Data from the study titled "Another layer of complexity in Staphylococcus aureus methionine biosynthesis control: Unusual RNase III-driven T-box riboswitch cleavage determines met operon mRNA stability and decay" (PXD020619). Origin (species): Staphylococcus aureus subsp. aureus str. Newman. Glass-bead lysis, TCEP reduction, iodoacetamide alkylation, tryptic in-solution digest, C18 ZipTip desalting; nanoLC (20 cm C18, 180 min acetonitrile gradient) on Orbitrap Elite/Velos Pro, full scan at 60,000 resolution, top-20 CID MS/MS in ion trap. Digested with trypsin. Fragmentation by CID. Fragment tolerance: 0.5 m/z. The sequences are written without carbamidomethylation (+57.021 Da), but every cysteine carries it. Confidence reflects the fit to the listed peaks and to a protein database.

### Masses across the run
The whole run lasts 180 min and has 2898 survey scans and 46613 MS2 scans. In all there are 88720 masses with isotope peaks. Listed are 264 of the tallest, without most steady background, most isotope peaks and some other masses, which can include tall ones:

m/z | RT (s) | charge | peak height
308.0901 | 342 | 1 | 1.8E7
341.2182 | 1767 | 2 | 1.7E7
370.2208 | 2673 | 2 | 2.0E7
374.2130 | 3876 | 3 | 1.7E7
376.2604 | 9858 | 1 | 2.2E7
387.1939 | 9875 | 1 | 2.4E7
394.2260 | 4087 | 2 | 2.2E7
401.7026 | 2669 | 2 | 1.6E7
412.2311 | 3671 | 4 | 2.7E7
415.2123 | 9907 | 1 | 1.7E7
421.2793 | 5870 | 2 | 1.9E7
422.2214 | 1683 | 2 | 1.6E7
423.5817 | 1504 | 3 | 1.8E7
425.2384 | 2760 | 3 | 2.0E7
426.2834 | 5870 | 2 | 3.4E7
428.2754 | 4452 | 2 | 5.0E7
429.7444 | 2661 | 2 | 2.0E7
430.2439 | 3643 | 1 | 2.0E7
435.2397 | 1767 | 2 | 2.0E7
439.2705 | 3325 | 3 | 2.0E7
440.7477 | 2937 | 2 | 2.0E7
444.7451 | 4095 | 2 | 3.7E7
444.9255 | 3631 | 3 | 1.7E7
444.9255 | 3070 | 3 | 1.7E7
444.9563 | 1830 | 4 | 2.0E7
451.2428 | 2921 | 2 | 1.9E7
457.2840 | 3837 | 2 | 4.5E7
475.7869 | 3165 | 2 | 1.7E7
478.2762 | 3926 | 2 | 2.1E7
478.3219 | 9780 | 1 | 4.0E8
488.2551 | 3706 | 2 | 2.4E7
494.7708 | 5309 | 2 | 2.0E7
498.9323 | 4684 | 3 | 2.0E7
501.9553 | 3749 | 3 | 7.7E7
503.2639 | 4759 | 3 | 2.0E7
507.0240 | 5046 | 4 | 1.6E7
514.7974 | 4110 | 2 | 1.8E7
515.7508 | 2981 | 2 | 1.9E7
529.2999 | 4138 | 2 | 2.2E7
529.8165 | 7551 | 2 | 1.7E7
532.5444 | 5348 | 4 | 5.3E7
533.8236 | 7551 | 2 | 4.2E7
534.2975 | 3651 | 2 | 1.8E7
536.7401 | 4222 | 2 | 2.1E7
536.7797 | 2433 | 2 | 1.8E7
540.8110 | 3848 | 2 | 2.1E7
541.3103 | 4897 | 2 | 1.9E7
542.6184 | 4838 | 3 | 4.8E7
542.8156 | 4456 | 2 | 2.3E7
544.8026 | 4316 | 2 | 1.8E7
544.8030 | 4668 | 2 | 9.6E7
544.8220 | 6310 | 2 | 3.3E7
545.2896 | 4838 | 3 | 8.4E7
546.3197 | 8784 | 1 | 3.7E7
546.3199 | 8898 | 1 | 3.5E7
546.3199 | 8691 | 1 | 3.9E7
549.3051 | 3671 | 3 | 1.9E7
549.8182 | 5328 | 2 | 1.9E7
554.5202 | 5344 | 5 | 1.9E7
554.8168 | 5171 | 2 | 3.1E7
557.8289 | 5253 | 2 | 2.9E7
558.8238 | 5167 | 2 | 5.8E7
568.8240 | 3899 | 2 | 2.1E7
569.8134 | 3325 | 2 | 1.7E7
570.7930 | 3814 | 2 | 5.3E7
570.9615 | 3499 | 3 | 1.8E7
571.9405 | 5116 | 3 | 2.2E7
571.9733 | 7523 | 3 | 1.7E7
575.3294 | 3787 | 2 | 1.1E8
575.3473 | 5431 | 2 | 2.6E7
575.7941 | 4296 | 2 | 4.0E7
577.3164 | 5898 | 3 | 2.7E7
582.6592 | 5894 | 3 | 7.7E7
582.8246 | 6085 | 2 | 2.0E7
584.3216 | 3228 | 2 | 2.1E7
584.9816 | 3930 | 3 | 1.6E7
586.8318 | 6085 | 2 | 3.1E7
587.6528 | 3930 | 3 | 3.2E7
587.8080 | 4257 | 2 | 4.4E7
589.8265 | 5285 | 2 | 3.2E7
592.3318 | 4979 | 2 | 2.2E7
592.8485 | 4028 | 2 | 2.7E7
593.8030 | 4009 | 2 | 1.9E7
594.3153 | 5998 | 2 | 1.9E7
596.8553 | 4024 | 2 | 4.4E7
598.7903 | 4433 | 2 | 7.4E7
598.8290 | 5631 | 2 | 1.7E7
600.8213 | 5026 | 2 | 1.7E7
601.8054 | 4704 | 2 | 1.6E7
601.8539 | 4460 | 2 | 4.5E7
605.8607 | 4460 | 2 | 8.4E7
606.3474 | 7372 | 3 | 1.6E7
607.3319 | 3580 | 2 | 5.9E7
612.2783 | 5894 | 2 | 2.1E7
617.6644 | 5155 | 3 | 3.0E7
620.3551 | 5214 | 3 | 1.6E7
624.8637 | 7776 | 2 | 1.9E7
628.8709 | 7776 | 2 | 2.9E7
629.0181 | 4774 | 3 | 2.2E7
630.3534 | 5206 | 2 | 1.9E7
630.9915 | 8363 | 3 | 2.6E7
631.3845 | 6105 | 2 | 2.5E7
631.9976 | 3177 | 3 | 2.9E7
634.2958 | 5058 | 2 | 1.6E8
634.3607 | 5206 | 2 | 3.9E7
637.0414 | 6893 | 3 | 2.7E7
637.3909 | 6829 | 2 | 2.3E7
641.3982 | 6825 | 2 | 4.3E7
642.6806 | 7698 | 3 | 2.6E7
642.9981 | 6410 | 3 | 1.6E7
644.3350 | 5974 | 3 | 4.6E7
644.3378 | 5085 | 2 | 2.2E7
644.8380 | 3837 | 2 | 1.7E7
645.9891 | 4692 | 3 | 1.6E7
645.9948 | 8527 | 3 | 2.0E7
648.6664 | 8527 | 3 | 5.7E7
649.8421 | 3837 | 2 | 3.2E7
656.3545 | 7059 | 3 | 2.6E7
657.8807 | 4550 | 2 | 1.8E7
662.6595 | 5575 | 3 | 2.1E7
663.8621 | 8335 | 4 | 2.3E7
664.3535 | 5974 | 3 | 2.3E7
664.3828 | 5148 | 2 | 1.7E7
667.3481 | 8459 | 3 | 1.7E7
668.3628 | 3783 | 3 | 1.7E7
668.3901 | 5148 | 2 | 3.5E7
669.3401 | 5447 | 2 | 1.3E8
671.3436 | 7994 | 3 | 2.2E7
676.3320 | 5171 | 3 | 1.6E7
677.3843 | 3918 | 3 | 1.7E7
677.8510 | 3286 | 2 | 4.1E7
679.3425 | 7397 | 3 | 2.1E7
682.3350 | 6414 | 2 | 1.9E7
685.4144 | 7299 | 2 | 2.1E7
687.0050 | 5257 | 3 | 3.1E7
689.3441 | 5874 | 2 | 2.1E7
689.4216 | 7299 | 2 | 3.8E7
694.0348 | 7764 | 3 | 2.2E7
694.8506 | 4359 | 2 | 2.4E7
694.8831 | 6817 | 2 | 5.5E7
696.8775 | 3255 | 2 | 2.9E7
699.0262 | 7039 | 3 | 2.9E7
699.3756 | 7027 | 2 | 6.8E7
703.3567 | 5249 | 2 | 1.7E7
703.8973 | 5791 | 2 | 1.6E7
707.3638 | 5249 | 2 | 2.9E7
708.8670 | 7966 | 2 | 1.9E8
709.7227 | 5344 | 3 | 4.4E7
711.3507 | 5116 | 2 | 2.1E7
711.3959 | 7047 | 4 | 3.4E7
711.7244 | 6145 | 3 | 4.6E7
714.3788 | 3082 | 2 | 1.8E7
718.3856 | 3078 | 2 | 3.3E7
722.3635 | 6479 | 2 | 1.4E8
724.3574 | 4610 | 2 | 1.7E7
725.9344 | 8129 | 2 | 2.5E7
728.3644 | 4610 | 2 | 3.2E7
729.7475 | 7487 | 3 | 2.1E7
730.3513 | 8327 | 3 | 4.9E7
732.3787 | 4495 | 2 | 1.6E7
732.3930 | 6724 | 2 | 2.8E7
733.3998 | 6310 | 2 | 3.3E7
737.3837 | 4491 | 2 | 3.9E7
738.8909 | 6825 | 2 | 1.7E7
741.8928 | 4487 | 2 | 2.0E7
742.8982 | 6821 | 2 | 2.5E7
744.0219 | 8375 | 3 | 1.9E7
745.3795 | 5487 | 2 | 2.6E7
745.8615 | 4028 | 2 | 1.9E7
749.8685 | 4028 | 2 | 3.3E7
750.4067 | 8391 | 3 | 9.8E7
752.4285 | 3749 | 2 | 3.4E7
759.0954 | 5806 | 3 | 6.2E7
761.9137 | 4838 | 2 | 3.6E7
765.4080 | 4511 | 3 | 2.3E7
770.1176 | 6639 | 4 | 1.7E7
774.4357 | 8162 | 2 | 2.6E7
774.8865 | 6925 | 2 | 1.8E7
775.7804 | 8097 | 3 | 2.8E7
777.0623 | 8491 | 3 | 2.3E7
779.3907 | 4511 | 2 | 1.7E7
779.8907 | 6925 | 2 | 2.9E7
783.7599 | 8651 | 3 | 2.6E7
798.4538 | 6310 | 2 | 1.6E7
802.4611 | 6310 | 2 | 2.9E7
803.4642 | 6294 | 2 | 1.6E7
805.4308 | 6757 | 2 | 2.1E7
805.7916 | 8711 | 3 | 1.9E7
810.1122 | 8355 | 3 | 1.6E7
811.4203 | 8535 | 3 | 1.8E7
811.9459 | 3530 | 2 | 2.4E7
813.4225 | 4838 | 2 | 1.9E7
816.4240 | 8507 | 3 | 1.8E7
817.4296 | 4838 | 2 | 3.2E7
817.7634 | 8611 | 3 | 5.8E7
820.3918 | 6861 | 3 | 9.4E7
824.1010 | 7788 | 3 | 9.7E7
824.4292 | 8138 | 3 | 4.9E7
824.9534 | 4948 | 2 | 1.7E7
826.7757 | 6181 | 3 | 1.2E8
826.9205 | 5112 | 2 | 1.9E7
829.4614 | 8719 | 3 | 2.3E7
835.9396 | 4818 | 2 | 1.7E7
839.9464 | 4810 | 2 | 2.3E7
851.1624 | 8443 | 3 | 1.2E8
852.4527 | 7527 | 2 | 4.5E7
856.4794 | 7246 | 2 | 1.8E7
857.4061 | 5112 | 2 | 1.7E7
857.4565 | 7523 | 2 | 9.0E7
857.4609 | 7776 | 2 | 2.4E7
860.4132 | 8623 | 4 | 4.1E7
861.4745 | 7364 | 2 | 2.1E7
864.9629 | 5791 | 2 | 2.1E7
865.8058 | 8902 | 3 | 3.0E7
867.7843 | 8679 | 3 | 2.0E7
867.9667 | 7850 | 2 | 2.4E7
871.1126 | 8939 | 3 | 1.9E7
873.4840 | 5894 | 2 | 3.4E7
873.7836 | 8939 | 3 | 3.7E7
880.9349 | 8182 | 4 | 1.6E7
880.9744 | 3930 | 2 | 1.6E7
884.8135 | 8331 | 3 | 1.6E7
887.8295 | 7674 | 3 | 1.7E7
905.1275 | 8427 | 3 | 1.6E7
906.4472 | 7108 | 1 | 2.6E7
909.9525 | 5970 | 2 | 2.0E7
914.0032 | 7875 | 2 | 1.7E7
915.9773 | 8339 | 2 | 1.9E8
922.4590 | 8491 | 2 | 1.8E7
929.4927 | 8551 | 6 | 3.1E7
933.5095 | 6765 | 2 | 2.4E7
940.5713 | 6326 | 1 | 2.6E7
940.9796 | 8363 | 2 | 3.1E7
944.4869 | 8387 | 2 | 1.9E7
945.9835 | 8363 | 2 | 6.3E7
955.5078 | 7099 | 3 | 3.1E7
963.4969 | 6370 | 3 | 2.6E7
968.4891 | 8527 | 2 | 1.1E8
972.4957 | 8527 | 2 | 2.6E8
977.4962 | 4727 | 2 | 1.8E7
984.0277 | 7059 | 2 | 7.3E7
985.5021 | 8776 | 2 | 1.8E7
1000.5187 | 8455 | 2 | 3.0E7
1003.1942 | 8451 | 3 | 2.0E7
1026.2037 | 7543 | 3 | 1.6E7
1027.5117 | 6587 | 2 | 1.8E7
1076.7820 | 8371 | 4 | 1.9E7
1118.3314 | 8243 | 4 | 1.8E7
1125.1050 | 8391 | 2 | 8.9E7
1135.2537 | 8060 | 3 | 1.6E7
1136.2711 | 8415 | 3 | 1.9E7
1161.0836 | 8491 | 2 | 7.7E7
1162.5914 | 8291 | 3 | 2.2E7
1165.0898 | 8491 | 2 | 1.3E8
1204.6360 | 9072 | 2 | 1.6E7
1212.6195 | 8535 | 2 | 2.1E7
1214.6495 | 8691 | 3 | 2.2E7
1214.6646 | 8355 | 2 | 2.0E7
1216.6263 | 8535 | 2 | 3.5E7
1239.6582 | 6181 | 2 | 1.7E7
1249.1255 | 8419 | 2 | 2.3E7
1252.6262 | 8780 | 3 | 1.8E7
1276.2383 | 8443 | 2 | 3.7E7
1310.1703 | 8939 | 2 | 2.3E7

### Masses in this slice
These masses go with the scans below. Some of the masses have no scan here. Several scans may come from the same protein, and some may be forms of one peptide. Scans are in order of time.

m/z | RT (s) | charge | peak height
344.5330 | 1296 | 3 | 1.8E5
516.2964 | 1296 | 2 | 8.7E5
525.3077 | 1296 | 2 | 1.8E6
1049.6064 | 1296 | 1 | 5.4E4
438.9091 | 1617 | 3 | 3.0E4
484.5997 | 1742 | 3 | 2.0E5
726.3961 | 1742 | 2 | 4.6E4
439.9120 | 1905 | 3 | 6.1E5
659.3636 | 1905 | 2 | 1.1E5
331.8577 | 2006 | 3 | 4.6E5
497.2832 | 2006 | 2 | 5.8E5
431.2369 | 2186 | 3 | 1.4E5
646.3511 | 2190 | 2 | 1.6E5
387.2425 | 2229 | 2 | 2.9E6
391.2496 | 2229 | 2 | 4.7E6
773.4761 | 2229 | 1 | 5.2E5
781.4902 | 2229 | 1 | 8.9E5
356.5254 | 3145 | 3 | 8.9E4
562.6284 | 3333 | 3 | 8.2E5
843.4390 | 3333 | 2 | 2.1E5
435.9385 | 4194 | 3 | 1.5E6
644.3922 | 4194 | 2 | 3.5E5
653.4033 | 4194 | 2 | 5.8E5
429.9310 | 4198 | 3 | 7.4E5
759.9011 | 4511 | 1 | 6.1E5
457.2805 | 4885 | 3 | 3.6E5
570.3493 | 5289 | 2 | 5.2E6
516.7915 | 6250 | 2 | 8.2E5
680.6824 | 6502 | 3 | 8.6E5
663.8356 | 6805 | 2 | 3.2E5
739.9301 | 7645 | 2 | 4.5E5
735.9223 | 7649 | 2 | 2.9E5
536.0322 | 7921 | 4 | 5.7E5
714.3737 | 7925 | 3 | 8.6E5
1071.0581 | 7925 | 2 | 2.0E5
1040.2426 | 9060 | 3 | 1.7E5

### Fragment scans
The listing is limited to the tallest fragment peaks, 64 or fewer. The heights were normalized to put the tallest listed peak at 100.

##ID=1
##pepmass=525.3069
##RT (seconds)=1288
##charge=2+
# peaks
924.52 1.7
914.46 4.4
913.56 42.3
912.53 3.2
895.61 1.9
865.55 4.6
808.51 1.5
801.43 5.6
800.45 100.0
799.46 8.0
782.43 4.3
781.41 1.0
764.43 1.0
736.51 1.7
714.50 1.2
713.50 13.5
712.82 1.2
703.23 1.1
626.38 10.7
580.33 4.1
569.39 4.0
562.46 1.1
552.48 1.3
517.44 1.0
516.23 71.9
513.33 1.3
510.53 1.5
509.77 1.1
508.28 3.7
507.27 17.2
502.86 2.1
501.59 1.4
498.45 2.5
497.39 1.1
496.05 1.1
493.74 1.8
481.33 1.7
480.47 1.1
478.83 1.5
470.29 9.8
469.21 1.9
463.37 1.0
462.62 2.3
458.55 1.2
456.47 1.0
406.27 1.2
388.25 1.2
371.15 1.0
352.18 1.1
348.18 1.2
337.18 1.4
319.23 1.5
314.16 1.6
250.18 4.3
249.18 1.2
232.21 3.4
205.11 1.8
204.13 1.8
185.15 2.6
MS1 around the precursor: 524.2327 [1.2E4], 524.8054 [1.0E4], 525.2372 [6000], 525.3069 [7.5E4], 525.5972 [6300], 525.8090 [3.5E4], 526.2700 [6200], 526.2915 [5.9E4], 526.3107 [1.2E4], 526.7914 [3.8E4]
Call: K[Label:13C(6)15N(2)]ISSGVGVER[Label:13C(6)15N(4)] - 0.99
Source protein: Large ribosomal subunit protein bL19 (rplS, A6QGE1)
Fragment matches: {"185.15": "y1", "470.29": "y4", "569.39": "y5", "626.38": "y6", "713.50": "y7", "800.45": "y8", "913.56": "y9", "250.18": "b2", "580.33": "b6", "865.55": "b9", "782.43": "y8-H2O", "232.21": "b2-H2O", "516.23": "p-H2O^2", "714.50": "y7 iso1", "801.43": "y8 iso1", "914.46": "y9 iso1"}

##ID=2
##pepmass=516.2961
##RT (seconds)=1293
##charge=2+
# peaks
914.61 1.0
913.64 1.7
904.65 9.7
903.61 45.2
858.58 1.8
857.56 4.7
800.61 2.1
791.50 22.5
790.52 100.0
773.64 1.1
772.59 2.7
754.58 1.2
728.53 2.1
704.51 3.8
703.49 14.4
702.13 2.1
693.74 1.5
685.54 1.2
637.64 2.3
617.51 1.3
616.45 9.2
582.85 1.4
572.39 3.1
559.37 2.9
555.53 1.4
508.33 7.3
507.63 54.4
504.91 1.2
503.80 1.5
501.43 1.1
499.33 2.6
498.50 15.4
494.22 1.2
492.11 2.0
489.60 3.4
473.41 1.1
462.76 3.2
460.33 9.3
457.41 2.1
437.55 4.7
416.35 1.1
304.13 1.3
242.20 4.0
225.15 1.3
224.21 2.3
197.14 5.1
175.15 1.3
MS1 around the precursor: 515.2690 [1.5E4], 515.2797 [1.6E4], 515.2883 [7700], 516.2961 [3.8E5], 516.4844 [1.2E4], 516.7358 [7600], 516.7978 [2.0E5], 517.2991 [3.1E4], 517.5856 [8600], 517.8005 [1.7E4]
Call: KISSGVGVER - 0.99
Source protein: Large ribosomal subunit protein bL19 (rplS, A6QGE1)
Fragment matches: {"175.15": "y1", "460.33": "y4", "559.37": "y5", "616.45": "y6", "703.49": "y7", "790.52": "y8", "903.61": "y9", "242.20": "b2", "572.39": "b6", "728.53": "b8", "857.56": "b9", "772.59": "y8-H2O", "224.21": "b2-H2O", "507.63": "p-H2O^2", "617.51": "y6 iso1", "704.51": "y7 iso1", "773.64": "y8-H2O iso1", "791.50": "y8 iso1", "858.58": "b9 iso1", "904.65": "y9 iso1"}

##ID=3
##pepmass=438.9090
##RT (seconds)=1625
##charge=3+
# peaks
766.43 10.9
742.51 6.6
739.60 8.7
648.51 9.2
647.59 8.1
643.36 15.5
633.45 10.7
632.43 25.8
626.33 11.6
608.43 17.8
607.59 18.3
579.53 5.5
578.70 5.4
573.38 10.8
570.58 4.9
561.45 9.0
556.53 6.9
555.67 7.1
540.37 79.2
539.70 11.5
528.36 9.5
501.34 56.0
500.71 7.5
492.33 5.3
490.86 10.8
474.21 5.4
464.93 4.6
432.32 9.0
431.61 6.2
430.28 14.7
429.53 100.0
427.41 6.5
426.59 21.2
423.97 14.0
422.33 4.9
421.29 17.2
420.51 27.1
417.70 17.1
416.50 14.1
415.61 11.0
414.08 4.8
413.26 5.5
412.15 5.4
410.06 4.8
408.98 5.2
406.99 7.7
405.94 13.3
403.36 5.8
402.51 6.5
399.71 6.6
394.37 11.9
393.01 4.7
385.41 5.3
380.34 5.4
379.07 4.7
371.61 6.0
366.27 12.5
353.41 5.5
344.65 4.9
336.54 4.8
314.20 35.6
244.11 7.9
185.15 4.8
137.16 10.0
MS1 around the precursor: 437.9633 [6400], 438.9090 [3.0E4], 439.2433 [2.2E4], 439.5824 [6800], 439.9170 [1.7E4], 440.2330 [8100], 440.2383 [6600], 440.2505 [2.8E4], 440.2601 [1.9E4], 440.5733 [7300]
Call: VK[Label:13C(6)15N(2)]VTHVDVDER[Label:13C(6)15N(4)] - 0.99
Source protein: Ribonuclease R (rnr, A0A0H3KBL1)
Fragment matches: {"185.15": "y1", "314.20": "y2", "429.53": "y3", "528.36": "y4", "643.36": "y5", "742.51": "y6", "490.86": "y8^2", "540.37": "y9^2", "573.38": "b5", "394.37": "b7^2", "501.34": "b9^2"}

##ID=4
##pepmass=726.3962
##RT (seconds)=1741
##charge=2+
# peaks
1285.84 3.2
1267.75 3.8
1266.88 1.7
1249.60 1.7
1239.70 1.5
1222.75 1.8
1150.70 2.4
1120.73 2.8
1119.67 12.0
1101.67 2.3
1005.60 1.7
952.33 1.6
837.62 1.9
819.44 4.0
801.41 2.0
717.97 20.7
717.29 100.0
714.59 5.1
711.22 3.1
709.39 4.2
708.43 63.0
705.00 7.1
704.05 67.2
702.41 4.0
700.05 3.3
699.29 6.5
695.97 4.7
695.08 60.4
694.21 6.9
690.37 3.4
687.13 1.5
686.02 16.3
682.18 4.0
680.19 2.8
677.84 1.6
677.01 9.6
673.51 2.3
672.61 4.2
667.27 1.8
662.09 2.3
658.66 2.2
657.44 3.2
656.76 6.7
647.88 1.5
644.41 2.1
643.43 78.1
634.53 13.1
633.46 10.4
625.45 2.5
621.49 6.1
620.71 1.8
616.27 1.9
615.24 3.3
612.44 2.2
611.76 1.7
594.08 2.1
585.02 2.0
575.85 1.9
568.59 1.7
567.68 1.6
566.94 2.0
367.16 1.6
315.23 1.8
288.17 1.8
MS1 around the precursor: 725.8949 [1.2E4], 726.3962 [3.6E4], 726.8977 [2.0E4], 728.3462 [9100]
Call: R[Label:13C(6)15N(4)]R[Label:13C(6)15N(4)]GGGVSETFTVR[Label:13C(6)15N(4)] - 0.99
Source protein: Large ribosomal subunit protein bL19 (rplS, A6QGE1)
Fragment matches: {"633.46": "y5", "1119.67": "y11", "1285.84": "y12", "643.43": "y12^2", "690.37": "b7", "819.44": "b8", "1101.67": "y11-H2O", "801.41": "b8-H2O", "1150.70": "b11-H2O", "634.53": "b12^2 or y12-H2O^2", "717.29": "p-H2O^2", "1120.73": "y11 iso1"}

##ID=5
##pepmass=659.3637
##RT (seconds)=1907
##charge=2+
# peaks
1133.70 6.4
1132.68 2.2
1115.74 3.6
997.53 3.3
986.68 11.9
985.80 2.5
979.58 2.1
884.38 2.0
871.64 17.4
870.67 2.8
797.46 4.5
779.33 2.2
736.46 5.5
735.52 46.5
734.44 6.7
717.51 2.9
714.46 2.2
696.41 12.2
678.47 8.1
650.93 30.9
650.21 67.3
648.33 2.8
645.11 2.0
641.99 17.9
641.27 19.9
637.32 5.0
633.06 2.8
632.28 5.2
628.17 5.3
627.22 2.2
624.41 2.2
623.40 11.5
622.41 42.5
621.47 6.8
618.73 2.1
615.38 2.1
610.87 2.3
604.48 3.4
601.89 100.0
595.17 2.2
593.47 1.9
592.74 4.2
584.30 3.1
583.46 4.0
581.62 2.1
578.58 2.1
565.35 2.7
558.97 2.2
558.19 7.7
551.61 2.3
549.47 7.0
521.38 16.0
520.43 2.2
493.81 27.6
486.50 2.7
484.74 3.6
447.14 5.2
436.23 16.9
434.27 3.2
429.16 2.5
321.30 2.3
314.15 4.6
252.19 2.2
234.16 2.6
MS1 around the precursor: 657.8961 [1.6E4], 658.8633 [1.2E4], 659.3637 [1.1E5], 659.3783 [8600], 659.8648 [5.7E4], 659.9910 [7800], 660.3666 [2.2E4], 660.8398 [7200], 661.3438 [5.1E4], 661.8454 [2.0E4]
Call: DSEDK[Label:13C(6)15N(2)]LTSIK[Label:13C(6)15N(2)]R[Label:13C(6)15N(4)] - 0.99
Source protein: Polyribonucleotide nucleotidyltransferase (NWMN_0470, A0A0H3K746)
Fragment matches: {"321.30": "y2", "434.27": "y3", "521.38": "y4", "622.41": "y5", "735.52": "y6", "871.64": "y7", "436.23": "y7^2", "986.68": "y8", "493.81": "y8^2", "1115.74": "y9", "601.89": "y10^2", "447.14": "b4", "696.41": "b6", "797.46": "b7", "884.38": "b8", "997.53": "b9", "1133.70": "b10", "604.48": "y5-H2O", "717.51": "y6-H2O", "314.15": "b3-H2O", "429.16": "b4-H2O", "565.35": "b5-H2O", "678.47": "b6-H2O", "779.33": "b7-H2O", "979.58": "b9-H2O", "650.21": "p-H2O^2", "623.40": "y5 iso1", "736.46": "y6 iso1"}

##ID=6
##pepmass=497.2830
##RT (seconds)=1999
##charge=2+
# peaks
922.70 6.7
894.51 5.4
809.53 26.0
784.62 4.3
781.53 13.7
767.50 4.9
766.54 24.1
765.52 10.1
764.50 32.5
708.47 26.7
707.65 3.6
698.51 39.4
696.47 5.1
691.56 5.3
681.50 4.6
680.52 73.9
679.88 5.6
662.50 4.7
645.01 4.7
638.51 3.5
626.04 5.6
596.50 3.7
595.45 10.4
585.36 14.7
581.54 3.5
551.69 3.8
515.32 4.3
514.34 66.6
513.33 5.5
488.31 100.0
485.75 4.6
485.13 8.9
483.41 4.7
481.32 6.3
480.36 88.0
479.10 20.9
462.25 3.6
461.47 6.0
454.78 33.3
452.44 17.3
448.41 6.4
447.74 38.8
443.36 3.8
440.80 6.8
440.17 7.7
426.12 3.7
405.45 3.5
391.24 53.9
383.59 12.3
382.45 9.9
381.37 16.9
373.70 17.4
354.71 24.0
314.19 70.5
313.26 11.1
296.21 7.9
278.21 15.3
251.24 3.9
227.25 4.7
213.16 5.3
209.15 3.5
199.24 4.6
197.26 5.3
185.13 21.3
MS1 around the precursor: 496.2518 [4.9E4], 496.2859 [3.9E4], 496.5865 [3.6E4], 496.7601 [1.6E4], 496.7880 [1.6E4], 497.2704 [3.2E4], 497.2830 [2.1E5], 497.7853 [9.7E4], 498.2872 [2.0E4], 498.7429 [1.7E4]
Call: IIEGTR[Label:13C(6)15N(4)]ER[Label:13C(6)15N(4)] - 0.99
Source protein: Large ribosomal subunit protein bL19 (rplS, A6QGE1)
Fragment matches: {"185.13": "y1", "314.19": "y2", "480.36": "y3", "638.51": "y5", "440.80": "y7^2", "227.25": "b2", "514.34": "b5", "680.52": "b6", "809.53": "b7", "296.21": "y2-H2O", "209.15": "b2-H2O", "662.50": "b6-H2O", "199.24": "a2", "781.53": "a7", "488.31": "p-H2O^2", "481.32": "y3 iso1", "515.32": "b5 iso1", "681.50": "b6 iso1"}

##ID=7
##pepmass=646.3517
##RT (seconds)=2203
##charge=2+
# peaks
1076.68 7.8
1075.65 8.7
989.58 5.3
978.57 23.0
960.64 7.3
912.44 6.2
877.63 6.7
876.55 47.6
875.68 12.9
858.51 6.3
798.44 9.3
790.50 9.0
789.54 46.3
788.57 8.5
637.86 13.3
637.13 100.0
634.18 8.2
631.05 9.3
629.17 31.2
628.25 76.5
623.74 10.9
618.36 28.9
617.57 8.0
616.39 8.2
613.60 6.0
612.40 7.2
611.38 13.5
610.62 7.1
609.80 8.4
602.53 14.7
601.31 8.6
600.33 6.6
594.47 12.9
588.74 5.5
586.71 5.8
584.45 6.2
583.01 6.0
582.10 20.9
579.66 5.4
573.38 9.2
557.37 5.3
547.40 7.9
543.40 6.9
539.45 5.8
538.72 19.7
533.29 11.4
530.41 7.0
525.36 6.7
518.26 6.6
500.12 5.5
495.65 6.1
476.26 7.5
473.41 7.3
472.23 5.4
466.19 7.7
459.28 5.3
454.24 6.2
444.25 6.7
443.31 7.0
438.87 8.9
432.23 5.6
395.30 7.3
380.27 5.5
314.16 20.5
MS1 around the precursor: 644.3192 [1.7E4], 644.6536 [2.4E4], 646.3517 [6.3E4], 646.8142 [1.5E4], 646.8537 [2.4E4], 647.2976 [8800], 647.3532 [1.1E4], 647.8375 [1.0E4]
Call: GASSLSPLK[Label:13C(6)15N(2)]EER[Label:13C(6)15N(4)] - 0.99
Source protein: 3-isopropylmalate dehydrogenase (leuB, P65100)
Fragment matches: {"314.16": "y2", "443.31": "y3", "789.54": "y6", "395.30": "y6^2", "876.55": "y7", "438.87": "y7^2", "989.58": "y8", "600.33": "b7", "978.57": "b10", "858.51": "y7-H2O", "960.64": "b10-H2O", "637.13": "p-H2O^2", "790.50": "y6 iso1", "877.63": "y7 iso1"}

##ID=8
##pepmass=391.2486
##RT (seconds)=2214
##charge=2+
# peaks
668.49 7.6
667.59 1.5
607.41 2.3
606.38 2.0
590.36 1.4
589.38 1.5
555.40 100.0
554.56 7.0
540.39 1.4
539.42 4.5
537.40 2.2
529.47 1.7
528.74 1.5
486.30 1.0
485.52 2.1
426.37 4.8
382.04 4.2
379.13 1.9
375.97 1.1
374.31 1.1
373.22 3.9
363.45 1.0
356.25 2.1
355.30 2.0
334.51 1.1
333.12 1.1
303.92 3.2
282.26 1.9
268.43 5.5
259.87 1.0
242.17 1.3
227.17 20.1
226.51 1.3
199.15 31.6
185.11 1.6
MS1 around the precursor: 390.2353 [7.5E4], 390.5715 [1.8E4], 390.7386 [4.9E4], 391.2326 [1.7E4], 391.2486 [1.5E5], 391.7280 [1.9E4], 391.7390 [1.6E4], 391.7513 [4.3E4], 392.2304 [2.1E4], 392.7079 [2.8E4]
Call: LIEAVTK[Label:13C(6)15N(2)] - 0.98
Source protein: Large ribosomal subunit protein bL19 (rplS, A6QGE1)
Fragment matches: {"355.30": "y3", "426.37": "y4", "555.40": "y5", "668.49": "y6", "227.17": "b2", "356.25": "b3", "537.40": "y5-H2O", "199.15": "a2"}

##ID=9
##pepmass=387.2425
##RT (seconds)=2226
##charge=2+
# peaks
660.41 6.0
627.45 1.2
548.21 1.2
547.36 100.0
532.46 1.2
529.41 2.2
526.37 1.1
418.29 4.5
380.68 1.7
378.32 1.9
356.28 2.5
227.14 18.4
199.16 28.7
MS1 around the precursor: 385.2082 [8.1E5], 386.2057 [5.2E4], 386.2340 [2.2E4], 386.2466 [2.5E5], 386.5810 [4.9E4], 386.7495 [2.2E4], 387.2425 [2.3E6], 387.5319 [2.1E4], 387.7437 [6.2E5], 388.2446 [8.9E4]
Compared with scan 8, the neutral mass is about 8.01 Da lighter. The peaks in common include scan 8's b2 and b3. Moved by the same mass: that scan's y4 to 418.29, y5 to 547.36, y6 to 660.41.
Call: LIEAVTK - 0.98
Source protein: Large ribosomal subunit protein bL19 (rplS, A6QGE1)
Fragment matches: {"418.29": "y4", "547.36": "y5", "660.41": "y6", "227.14": "b2", "356.28": "b3", "526.37": "b5", "627.45": "b6", "529.41": "y5-H2O", "199.16": "a2", "548.21": "y5 iso1"}

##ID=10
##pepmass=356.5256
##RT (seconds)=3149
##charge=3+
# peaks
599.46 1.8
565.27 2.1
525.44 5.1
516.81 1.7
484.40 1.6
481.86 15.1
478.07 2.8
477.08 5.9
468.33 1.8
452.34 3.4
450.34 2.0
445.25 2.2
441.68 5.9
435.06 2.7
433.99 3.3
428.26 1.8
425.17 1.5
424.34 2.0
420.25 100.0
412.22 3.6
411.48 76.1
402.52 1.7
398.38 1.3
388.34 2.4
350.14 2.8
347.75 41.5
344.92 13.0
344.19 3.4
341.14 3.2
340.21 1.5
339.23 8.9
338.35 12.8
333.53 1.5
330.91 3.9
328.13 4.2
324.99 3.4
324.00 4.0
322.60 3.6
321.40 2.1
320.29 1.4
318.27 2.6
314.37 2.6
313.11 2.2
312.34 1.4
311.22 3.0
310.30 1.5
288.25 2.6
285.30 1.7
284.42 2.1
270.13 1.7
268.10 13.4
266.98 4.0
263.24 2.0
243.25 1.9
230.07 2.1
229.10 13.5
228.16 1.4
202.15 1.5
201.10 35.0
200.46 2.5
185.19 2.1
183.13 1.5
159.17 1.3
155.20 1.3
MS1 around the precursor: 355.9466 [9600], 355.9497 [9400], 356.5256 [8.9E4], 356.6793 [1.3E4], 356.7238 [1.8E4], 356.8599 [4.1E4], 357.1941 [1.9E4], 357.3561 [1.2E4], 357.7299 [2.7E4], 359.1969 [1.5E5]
Call: LDVITDEPR[Label:13C(6)15N(4)] - 0.85
Source protein: Phage regulatory, Rha family protein (A0A0C6EGC4)
Fragment matches: {"185.19": "y1", "411.48": "y3", "314.37": "y5^2", "420.25": "y7^2", "229.10": "b2", "201.10": "a2"}

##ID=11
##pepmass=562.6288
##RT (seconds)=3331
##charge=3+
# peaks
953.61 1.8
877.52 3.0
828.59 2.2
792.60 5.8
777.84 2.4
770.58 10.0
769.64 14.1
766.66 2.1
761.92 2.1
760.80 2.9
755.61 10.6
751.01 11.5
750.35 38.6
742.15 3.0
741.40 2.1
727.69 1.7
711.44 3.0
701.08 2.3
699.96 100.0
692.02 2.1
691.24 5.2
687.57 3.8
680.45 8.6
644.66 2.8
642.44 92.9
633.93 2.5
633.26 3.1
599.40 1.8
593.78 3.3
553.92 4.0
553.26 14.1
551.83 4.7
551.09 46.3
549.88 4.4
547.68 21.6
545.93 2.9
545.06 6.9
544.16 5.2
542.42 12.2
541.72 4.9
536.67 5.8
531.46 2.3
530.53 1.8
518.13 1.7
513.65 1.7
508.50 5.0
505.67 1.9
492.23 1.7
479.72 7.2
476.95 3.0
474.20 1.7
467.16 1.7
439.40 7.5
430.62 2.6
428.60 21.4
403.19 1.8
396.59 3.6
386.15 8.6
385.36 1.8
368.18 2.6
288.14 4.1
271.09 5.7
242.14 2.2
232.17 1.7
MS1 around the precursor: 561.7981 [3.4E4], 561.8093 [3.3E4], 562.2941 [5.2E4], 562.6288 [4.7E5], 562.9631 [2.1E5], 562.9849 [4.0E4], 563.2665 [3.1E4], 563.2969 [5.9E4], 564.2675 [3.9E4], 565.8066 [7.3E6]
Call: WTDPNNR[Label:13C(6)15N(4)]PEQGLLK[Label:13C(6)15N(2)] - 0.99
Source protein: 3-isopropylmalate dehydrogenase (leuB, P65100)
Fragment matches: {"792.60": "y7", "642.44": "y11^2", "428.60": "y11^3", "699.96": "y12^2", "750.35": "y13^2", "288.14": "b2", "386.15": "b3-NH3"}

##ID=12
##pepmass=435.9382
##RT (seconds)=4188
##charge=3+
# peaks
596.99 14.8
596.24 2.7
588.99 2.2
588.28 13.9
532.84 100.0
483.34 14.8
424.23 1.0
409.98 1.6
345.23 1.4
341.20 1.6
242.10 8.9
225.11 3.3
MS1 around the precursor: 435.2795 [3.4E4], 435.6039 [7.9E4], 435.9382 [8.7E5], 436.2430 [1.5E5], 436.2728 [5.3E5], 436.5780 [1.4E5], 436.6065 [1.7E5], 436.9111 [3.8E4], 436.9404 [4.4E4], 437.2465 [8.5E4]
Call: IQVFEGVVIK[Label:13C(6)15N(2)]R[Label:13C(6)15N(4)] - 0.99
Source protein: Large ribosomal subunit protein bL19 (rplS, A6QGE1)
Fragment matches: {"483.34": "y8^2", "532.84": "y9^2", "596.99": "y10^2", "242.10": "b2", "341.20": "b3", "225.11": "b2-NH3", "588.28": "y10-H2O^2 or y10-NH3^2"}

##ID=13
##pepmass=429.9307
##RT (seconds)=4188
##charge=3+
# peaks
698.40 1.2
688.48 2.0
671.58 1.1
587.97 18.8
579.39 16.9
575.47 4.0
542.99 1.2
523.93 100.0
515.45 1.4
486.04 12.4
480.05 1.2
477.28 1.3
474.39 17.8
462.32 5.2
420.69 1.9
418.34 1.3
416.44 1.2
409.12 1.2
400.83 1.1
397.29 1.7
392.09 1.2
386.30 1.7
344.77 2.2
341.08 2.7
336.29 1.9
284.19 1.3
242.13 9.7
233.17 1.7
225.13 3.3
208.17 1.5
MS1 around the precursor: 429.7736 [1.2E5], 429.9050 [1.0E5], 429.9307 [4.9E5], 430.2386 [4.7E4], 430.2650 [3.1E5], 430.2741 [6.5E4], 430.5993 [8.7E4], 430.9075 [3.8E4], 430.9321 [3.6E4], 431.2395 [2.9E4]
Compared with scan 12, this peptide measures about 18.02 Da lighter. Shared peaks include scan 12's b2 and b3. Moved by the same mass, divided by the ion's charge: that scan's y8^2 to 474.39, y9^2 to 523.93, y10^2 to 587.97.
Call: IQVFEGVVIKR - 0.99
Source protein: Large ribosomal subunit protein bL19 (rplS, A6QGE1)
Fragment matches: {"474.39": "y8^2", "523.93": "y9^2", "587.97": "y10^2", "242.13": "b2", "341.08": "b3", "225.13": "b2-NH3"}

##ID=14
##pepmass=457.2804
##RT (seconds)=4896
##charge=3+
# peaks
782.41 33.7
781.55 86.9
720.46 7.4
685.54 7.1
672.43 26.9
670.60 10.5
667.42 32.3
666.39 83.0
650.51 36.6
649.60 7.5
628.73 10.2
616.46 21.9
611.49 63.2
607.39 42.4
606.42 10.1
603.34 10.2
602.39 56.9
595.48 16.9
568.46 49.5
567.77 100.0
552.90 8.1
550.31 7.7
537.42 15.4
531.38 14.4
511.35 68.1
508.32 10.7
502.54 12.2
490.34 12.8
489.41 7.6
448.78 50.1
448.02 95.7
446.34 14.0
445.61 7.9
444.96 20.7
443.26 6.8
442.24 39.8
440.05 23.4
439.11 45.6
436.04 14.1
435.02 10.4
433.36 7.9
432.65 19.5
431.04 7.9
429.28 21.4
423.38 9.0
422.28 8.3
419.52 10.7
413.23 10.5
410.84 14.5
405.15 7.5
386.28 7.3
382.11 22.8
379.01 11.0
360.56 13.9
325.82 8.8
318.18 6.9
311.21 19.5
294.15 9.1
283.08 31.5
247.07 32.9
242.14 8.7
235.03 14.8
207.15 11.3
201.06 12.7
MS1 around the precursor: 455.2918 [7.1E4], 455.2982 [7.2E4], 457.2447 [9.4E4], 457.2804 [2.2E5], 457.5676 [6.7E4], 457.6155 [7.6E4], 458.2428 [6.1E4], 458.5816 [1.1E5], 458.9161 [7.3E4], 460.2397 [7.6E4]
Call: R[Label:13C(6)15N(4)]ADAILLGAIGGPK[Label:13C(6)15N(2)] - 0.55
Source protein: 3-isopropylmalate dehydrogenase (leuB, P65100), if the peptide is right
Fragment matches: {"550.31": "y6", "607.39": "y7", "720.46": "y8", "602.39": "y13^2", "537.42": "b5", "650.51": "b6", "325.82": "b6^2", "382.11": "b7^2", "410.84": "b8^2", "446.34": "b9^2", "531.38": "b11^2"}

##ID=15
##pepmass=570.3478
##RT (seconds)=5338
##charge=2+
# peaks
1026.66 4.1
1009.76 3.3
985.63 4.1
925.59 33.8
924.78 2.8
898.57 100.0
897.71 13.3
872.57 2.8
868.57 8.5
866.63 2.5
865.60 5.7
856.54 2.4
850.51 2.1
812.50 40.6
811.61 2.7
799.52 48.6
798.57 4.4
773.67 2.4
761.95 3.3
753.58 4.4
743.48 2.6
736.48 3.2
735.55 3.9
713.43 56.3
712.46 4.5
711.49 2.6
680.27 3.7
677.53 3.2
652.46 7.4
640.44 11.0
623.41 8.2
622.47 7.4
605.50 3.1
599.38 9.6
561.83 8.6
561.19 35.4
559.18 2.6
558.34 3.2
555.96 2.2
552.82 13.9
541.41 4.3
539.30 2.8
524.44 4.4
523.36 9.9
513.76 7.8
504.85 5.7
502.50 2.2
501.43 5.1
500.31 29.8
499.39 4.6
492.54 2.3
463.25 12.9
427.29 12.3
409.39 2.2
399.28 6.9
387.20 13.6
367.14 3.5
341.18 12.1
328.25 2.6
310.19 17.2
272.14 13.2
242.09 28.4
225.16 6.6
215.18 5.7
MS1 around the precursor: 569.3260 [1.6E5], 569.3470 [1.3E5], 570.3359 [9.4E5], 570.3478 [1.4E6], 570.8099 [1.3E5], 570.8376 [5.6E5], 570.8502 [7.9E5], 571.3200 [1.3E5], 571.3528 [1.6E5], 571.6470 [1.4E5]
Call: IQVFEGVVIK[Label:13C(6)15N(2)] - 0.99
Source protein: Large ribosomal subunit protein bL19 (rplS, A6QGE1)
Fragment matches: {"367.14": "y3", "523.36": "y5", "652.46": "y6", "799.52": "y7", "898.57": "y8", "1026.66": "y9", "242.09": "b2", "341.18": "b3", "872.57": "b8", "985.63": "b9", "225.16": "b2-NH3", "599.38": "b5-H2O", "561.19": "p-H2O^2", "524.44": "y5 iso1"}

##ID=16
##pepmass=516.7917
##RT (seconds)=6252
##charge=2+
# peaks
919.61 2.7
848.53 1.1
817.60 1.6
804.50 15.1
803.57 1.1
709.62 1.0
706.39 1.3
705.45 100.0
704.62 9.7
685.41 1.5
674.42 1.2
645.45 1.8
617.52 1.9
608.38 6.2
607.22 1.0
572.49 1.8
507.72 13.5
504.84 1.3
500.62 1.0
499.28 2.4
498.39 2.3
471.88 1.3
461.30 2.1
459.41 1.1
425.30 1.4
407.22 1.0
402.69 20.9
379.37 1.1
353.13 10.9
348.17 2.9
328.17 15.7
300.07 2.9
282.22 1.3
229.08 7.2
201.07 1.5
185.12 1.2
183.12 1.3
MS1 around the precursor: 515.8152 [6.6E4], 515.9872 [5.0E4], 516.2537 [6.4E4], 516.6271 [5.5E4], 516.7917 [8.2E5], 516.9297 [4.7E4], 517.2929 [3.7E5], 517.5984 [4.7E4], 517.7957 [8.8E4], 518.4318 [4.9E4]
Call: LDVPFIYR[Label:13C(6)15N(4)] - 0.99
Source protein: Ribonuclease R (rnr, A0A0H3KBL1)
Fragment matches: {"185.12": "y1", "348.17": "y2", "461.30": "y3", "608.38": "y4", "705.45": "y5", "353.13": "y5^2", "804.50": "y6", "402.69": "y6^2", "919.61": "y7", "229.08": "b2", "328.17": "b3", "425.30": "b4", "685.41": "b6", "848.53": "b7", "300.07": "a3", "507.72": "p-H2O^2", "706.39": "y5 iso1"}

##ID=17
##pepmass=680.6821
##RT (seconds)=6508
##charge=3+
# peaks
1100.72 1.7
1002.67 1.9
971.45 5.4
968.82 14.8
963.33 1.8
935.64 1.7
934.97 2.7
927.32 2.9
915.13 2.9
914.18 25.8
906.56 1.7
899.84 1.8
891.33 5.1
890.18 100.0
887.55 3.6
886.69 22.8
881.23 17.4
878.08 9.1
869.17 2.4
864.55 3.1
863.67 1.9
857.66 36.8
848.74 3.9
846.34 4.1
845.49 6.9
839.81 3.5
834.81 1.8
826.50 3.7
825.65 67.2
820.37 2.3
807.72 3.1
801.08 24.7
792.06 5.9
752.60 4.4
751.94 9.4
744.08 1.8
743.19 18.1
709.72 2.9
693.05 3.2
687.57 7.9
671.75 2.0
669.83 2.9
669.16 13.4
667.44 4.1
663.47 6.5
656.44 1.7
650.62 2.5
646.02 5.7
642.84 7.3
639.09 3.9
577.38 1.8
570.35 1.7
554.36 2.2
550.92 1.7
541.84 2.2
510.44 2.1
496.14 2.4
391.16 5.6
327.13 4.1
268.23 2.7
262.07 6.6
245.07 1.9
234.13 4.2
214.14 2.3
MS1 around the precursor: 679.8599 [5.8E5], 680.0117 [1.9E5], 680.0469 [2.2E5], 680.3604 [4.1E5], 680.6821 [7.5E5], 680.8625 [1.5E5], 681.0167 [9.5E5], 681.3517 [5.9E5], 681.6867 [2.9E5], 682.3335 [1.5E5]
Call: NFEFEPFQHPITGELVK[Label:13C(6)15N(2)] - 0.99
Source protein: 16S rRNA (cytosine(967)-C(5))-methyltransferase (NWMN_1127, A0A0H3KCD6)
Fragment matches: {"864.55": "y8", "687.57": "y12^2", "751.94": "y13^2", "825.65": "y14^2", "890.18": "y15^2", "262.07": "b2", "391.16": "b3", "667.44": "b5", "743.19": "y13-H2O^2", "881.23": "y15-H2O^2", "234.13": "a2"}

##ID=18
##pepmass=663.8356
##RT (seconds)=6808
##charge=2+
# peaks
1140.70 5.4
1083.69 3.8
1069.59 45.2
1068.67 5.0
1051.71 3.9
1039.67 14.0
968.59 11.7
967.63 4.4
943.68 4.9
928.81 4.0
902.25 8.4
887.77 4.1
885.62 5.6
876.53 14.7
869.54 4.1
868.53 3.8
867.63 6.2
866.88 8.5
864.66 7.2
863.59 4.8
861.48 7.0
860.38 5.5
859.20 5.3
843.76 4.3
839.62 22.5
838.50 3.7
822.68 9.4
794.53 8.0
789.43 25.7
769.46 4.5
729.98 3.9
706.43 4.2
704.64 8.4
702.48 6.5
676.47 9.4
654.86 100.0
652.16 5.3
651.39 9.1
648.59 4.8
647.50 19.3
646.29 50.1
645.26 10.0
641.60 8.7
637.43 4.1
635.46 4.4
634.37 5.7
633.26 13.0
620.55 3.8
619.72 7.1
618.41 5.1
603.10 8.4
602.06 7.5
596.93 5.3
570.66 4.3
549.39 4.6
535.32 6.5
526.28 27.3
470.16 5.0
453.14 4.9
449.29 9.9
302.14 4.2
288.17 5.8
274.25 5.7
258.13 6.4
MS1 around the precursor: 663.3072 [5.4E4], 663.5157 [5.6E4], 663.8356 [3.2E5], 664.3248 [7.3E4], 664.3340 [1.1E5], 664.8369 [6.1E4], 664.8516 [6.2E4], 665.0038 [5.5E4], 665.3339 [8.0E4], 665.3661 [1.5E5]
Call: WATEYNIFFK[Label:13C(6)15N(2)] - 0.99
Source protein: Cyclic-di-AMP phosphodiesterase (NWMN_0013, A0A0H3K601)
Fragment matches: {"302.14": "y2", "449.29": "y3", "676.47": "y5", "839.62": "y6", "968.59": "y7", "1069.59": "y8", "535.32": "y8^2", "1140.70": "y9", "258.13": "b2", "651.39": "b5", "1051.71": "y8-H2O", "633.26": "b5-H2O", "860.38": "b7-H2O", "861.48": "b7-NH3", "654.86": "p-H2O^2", "634.37": "b5-H2O iso1"}

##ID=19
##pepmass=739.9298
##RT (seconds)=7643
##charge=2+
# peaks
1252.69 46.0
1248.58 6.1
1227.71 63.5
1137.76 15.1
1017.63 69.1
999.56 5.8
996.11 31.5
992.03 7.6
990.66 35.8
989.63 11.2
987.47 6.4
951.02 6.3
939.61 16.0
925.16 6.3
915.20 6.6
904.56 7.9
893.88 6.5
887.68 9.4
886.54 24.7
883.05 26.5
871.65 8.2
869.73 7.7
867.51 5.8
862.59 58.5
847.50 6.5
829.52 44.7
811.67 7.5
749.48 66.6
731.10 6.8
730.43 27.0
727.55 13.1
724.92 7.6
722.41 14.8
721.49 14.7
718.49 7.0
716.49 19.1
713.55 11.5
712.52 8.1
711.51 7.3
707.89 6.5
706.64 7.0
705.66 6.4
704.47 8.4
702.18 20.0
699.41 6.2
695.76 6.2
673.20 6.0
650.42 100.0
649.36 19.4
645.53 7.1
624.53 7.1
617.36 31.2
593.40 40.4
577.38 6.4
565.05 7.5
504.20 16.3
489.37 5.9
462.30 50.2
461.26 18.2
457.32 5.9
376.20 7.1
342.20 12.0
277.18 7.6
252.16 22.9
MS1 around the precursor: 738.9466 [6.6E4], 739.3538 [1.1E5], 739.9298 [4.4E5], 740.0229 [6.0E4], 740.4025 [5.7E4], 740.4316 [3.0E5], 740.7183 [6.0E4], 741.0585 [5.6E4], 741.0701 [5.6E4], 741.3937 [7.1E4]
Call: LIDFQIVGMPLPK[Label:13C(6)15N(2)] - 0.99
Source protein: Ribonuclease R (rnr, A0A0H3KBL1)
Fragment matches: {"252.16": "y2", "462.30": "y4", "593.40": "y5", "650.42": "y6", "749.48": "y7", "862.59": "y8", "990.66": "y9", "1137.76": "y10", "1252.69": "y11", "342.20": "b3", "489.37": "b4", "617.36": "b5", "730.43": "b6", "829.52": "b7", "886.54": "b8", "1017.63": "b9", "1227.71": "b11", "712.52": "b6-H2O", "999.56": "b9-H2O", "461.26": "a4", "731.10": "p-H2O^2", "887.68": "b8 iso1"}

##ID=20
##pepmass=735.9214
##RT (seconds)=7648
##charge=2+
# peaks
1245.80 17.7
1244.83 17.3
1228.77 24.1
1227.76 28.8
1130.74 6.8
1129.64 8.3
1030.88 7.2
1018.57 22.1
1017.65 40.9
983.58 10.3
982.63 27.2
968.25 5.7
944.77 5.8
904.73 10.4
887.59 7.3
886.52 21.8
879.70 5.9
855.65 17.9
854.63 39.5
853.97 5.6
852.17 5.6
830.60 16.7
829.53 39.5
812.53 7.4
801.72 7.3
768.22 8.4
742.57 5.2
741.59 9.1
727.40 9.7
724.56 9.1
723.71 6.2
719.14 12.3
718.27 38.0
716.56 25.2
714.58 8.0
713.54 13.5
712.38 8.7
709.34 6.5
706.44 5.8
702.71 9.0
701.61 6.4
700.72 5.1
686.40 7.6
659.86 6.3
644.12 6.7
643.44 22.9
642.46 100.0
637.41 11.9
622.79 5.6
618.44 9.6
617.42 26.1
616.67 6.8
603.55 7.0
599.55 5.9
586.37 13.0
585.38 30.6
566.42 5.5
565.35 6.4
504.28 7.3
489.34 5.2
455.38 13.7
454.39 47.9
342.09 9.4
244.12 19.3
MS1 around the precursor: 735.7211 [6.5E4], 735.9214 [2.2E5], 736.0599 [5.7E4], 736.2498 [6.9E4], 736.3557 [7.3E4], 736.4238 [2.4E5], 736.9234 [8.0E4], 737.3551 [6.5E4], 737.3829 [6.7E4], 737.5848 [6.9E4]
Against scan 19, this peptide measures about 8.02 Da lighter. Recurring here: scan 19's b4, b5, b7, b8, b9 and b11. Shifted by that mass: that scan's y2 to 244.12, y4 to 454.39, y5 to 585.38, y6 to 642.46, y7 to 741.59.
Call: LIDFQIVGMPLPK - 0.99
Source protein: Ribonuclease R (rnr, A0A0H3KBL1)
Fragment matches: {"244.12": "y2", "454.39": "y4", "585.38": "y5", "642.46": "y6", "741.59": "y7", "854.63": "y8", "982.63": "y9", "1129.64": "y10", "565.35": "y10^2", "1244.83": "y11", "489.34": "b4", "617.42": "b5", "829.53": "b7", "886.52": "b8", "1017.65": "b9", "1227.76": "b11", "724.56": "y7-NH3", "712.38": "b6-H2O", "713.54": "b6-NH3", "812.53": "b7-NH3", "455.38": "y4 iso1", "586.37": "y5 iso1", "618.44": "b5 iso1", "643.44": "y6 iso1", "714.58": "b6-NH3 iso1", "742.57": "y7 iso1", "830.60": "b7 iso1", "855.65": "y8 iso1", "887.59": "b8 iso1", "983.58": "y9 iso1", "1018.57": "b9 iso1", "1130.74": "y10 iso1", "1228.77": "b11 iso1"}

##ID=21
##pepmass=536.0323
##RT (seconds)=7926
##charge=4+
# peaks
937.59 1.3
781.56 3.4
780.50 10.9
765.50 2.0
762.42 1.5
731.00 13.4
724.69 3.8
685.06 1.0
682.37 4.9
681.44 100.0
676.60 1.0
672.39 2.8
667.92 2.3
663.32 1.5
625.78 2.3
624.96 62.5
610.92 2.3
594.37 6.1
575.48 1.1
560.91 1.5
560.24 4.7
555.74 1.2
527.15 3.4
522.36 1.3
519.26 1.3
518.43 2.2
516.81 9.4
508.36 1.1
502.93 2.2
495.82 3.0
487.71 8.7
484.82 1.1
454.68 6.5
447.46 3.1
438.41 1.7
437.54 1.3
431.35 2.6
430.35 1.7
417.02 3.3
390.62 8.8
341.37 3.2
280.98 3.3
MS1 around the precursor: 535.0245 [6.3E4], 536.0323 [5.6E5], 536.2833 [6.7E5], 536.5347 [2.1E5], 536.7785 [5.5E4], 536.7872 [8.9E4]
Call: HIDR[Label:13C(6)15N(4)]DVIMEELVSYYLK[Label:13C(6)15N(2)] - 0.99
Source protein: UPF0297 protein NWMN_1518 (NWMN_1518, A6QHF8)
Fragment matches: {"431.35": "y3", "594.37": "y4", "681.44": "y5", "341.37": "y5^2", "780.50": "y6", "390.62": "y6^2", "447.46": "y7^2", "495.82": "b8^2", "560.24": "b9^2", "624.96": "b10^2", "731.00": "b12^2", "516.81": "b13^3", "502.93": "y8-H2O^2", "672.39": "b11-H2O^2", "765.50": "b13-H2O^2", "487.71": "b12^3 or b8-NH3^2", "682.37": "y5 iso1", "781.56": "y6 iso1"}

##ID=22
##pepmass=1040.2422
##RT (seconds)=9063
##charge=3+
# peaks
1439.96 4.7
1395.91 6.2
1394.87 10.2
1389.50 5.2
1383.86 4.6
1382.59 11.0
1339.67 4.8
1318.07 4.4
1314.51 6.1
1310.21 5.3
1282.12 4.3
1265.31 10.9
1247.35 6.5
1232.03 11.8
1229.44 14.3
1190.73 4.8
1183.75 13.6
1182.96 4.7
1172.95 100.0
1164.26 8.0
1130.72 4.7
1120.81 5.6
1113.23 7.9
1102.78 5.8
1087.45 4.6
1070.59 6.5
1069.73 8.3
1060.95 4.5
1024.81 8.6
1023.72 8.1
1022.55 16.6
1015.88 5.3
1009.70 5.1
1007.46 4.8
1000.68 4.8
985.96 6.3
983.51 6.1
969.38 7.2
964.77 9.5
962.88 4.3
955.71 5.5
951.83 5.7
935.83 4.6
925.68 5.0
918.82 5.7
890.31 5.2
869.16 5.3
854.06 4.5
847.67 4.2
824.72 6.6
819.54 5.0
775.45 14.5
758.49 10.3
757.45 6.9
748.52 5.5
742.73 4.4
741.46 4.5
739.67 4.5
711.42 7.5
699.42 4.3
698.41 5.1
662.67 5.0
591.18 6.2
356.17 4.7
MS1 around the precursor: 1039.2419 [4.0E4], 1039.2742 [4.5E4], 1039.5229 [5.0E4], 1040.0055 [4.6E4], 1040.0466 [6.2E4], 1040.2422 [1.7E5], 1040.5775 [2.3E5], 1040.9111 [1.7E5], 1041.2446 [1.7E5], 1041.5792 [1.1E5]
Call: TYNIVALPGDGIGPEILNGSLSLLEIISNK[Label:13C(6)15N(2)] - 0.90
Source protein: 3-isopropylmalate dehydrogenase (leuB, P65100)
Fragment matches: {"356.17": "y3", "711.42": "y6", "824.72": "y7", "1024.81": "y9", "1009.70": "y19^2", "1172.95": "y23^2", "1229.44": "y24^2", "1314.51": "y26^2", "775.45": "b7", "1382.59": "b27^2", "757.45": "b7-H2O", "758.49": "b7-NH3"}

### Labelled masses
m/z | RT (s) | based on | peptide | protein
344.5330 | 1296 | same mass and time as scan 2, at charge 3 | KISSGVGVER | rplS
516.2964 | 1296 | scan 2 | KISSGVGVER | rplS
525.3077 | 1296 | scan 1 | K[Label:13C(6)15N(2)]ISSGVGVER[Label:13C(6)15N(4)] | rplS
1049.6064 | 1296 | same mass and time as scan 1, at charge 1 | K[Label:13C(6)15N(2)]ISSGVGVER[Label:13C(6)15N(4)] | rplS
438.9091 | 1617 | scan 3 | VK[Label:13C(6)15N(2)]VTHVDVDER[Label:13C(6)15N(4)] | rnr
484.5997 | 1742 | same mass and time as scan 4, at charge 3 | R[Label:13C(6)15N(4)]R[Label:13C(6)15N(4)]GGGVSETFTVR[Label:13C(6)15N(4)] | rplS
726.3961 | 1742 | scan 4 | R[Label:13C(6)15N(4)]R[Label:13C(6)15N(4)]GGGVSETFTVR[Label:13C(6)15N(4)] | rplS
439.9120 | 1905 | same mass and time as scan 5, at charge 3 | DSEDK[Label:13C(6)15N(2)]LTSIK[Label:13C(6)15N(2)]R[Label:13C(6)15N(4)] | Polyribonucleotide nucleotidyltransferase (A0A0H3K746)
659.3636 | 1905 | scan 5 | DSEDK[Label:13C(6)15N(2)]LTSIK[Label:13C(6)15N(2)]R[Label:13C(6)15N(4)] | Polyribonucleotide nucleotidyltransferase (A0A0H3K746)
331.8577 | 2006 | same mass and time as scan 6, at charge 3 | IIEGTR[Label:13C(6)15N(4)]ER[Label:13C(6)15N(4)] | rplS
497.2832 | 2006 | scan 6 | IIEGTR[Label:13C(6)15N(4)]ER[Label:13C(6)15N(4)] | rplS
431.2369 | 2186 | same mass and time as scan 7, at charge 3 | GASSLSPLK[Label:13C(6)15N(2)]EER[Label:13C(6)15N(4)] | leuB
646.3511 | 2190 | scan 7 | GASSLSPLK[Label:13C(6)15N(2)]EER[Label:13C(6)15N(4)] | leuB
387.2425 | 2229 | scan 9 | LIEAVTK | rplS
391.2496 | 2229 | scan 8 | LIEAVTK[Label:13C(6)15N(2)] | rplS
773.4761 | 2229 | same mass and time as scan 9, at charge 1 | LIEAVTK | rplS
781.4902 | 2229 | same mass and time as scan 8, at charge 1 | LIEAVTK[Label:13C(6)15N(2)] | rplS
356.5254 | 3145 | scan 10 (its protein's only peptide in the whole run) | LDVITDEPR[Label:13C(6)15N(4)] | Phage regulatory, Rha family protein (A0A0C6EGC4) (rests on one peptide)
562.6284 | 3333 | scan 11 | WTDPNNR[Label:13C(6)15N(4)]PEQGLLK[Label:13C(6)15N(2)] | leuB
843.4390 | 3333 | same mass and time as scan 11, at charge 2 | WTDPNNR[Label:13C(6)15N(4)]PEQGLLK[Label:13C(6)15N(2)] | leuB
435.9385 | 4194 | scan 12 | IQVFEGVVIK[Label:13C(6)15N(2)]R[Label:13C(6)15N(4)] | rplS
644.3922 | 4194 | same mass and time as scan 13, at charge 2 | IQVFEGVVIKR | rplS
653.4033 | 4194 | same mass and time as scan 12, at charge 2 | IQVFEGVVIK[Label:13C(6)15N(2)]R[Label:13C(6)15N(4)] | rplS
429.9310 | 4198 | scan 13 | IQVFEGVVIKR | rplS
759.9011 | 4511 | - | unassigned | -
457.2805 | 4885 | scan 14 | R[Label:13C(6)15N(4)]ADAILLGAIGGPK[Label:13C(6)15N(2)] (uncertain) | leuB, if the peptide is right
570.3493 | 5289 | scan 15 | IQVFEGVVIK[Label:13C(6)15N(2)] | rplS
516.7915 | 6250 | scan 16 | LDVPFIYR[Label:13C(6)15N(4)] | rnr
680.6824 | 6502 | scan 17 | NFEFEPFQHPITGELVK[Label:13C(6)15N(2)] | 16S rRNA (cytosine(967)-C(5))-methyltransferase (A0A0H3KCD6)
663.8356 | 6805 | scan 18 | WATEYNIFFK[Label:13C(6)15N(2)] | Cyclic-di-AMP phosphodiesterase (A0A0H3K601)
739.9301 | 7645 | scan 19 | LIDFQIVGMPLPK[Label:13C(6)15N(2)] | rnr
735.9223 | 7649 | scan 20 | LIDFQIVGMPLPK | rnr
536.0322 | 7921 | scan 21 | HIDR[Label:13C(6)15N(4)]DVIMEELVSYYLK[Label:13C(6)15N(2)] | NWMN_1518
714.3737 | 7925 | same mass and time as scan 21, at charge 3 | HIDR[Label:13C(6)15N(4)]DVIMEELVSYYLK[Label:13C(6)15N(2)] | NWMN_1518
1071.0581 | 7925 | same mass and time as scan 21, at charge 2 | HIDR[Label:13C(6)15N(4)]DVIMEELVSYYLK[Label:13C(6)15N(2)] | NWMN_1518
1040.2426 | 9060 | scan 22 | TYNIVALPGDGIGPEILNGSLSLLEIISNK[Label:13C(6)15N(2)] | leuB

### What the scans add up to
- Scans 1, 2, 4, 6, 8, 9, 12, 13 and 15: 6 peptides of Large ribosomal subunit protein bL19 (rplS, A6QGE1). These scans cover residues 6-12 and 34-74 of its 116 residues.
- Scans 3, 16, 19 and 20: 3 peptides of Ribonuclease R (rnr, A0A0H3KBL1). These scans cover residues 469-476 and 694-717 of its 790 residues.
- Scans 7, 11 and 22: 3 peptides of 3-isopropylmalate dehydrogenase (leuB, P65100). These scans cover residues 2-31, 79-92 and 111-122 of its 348 residues. Scan 14 may belong here too.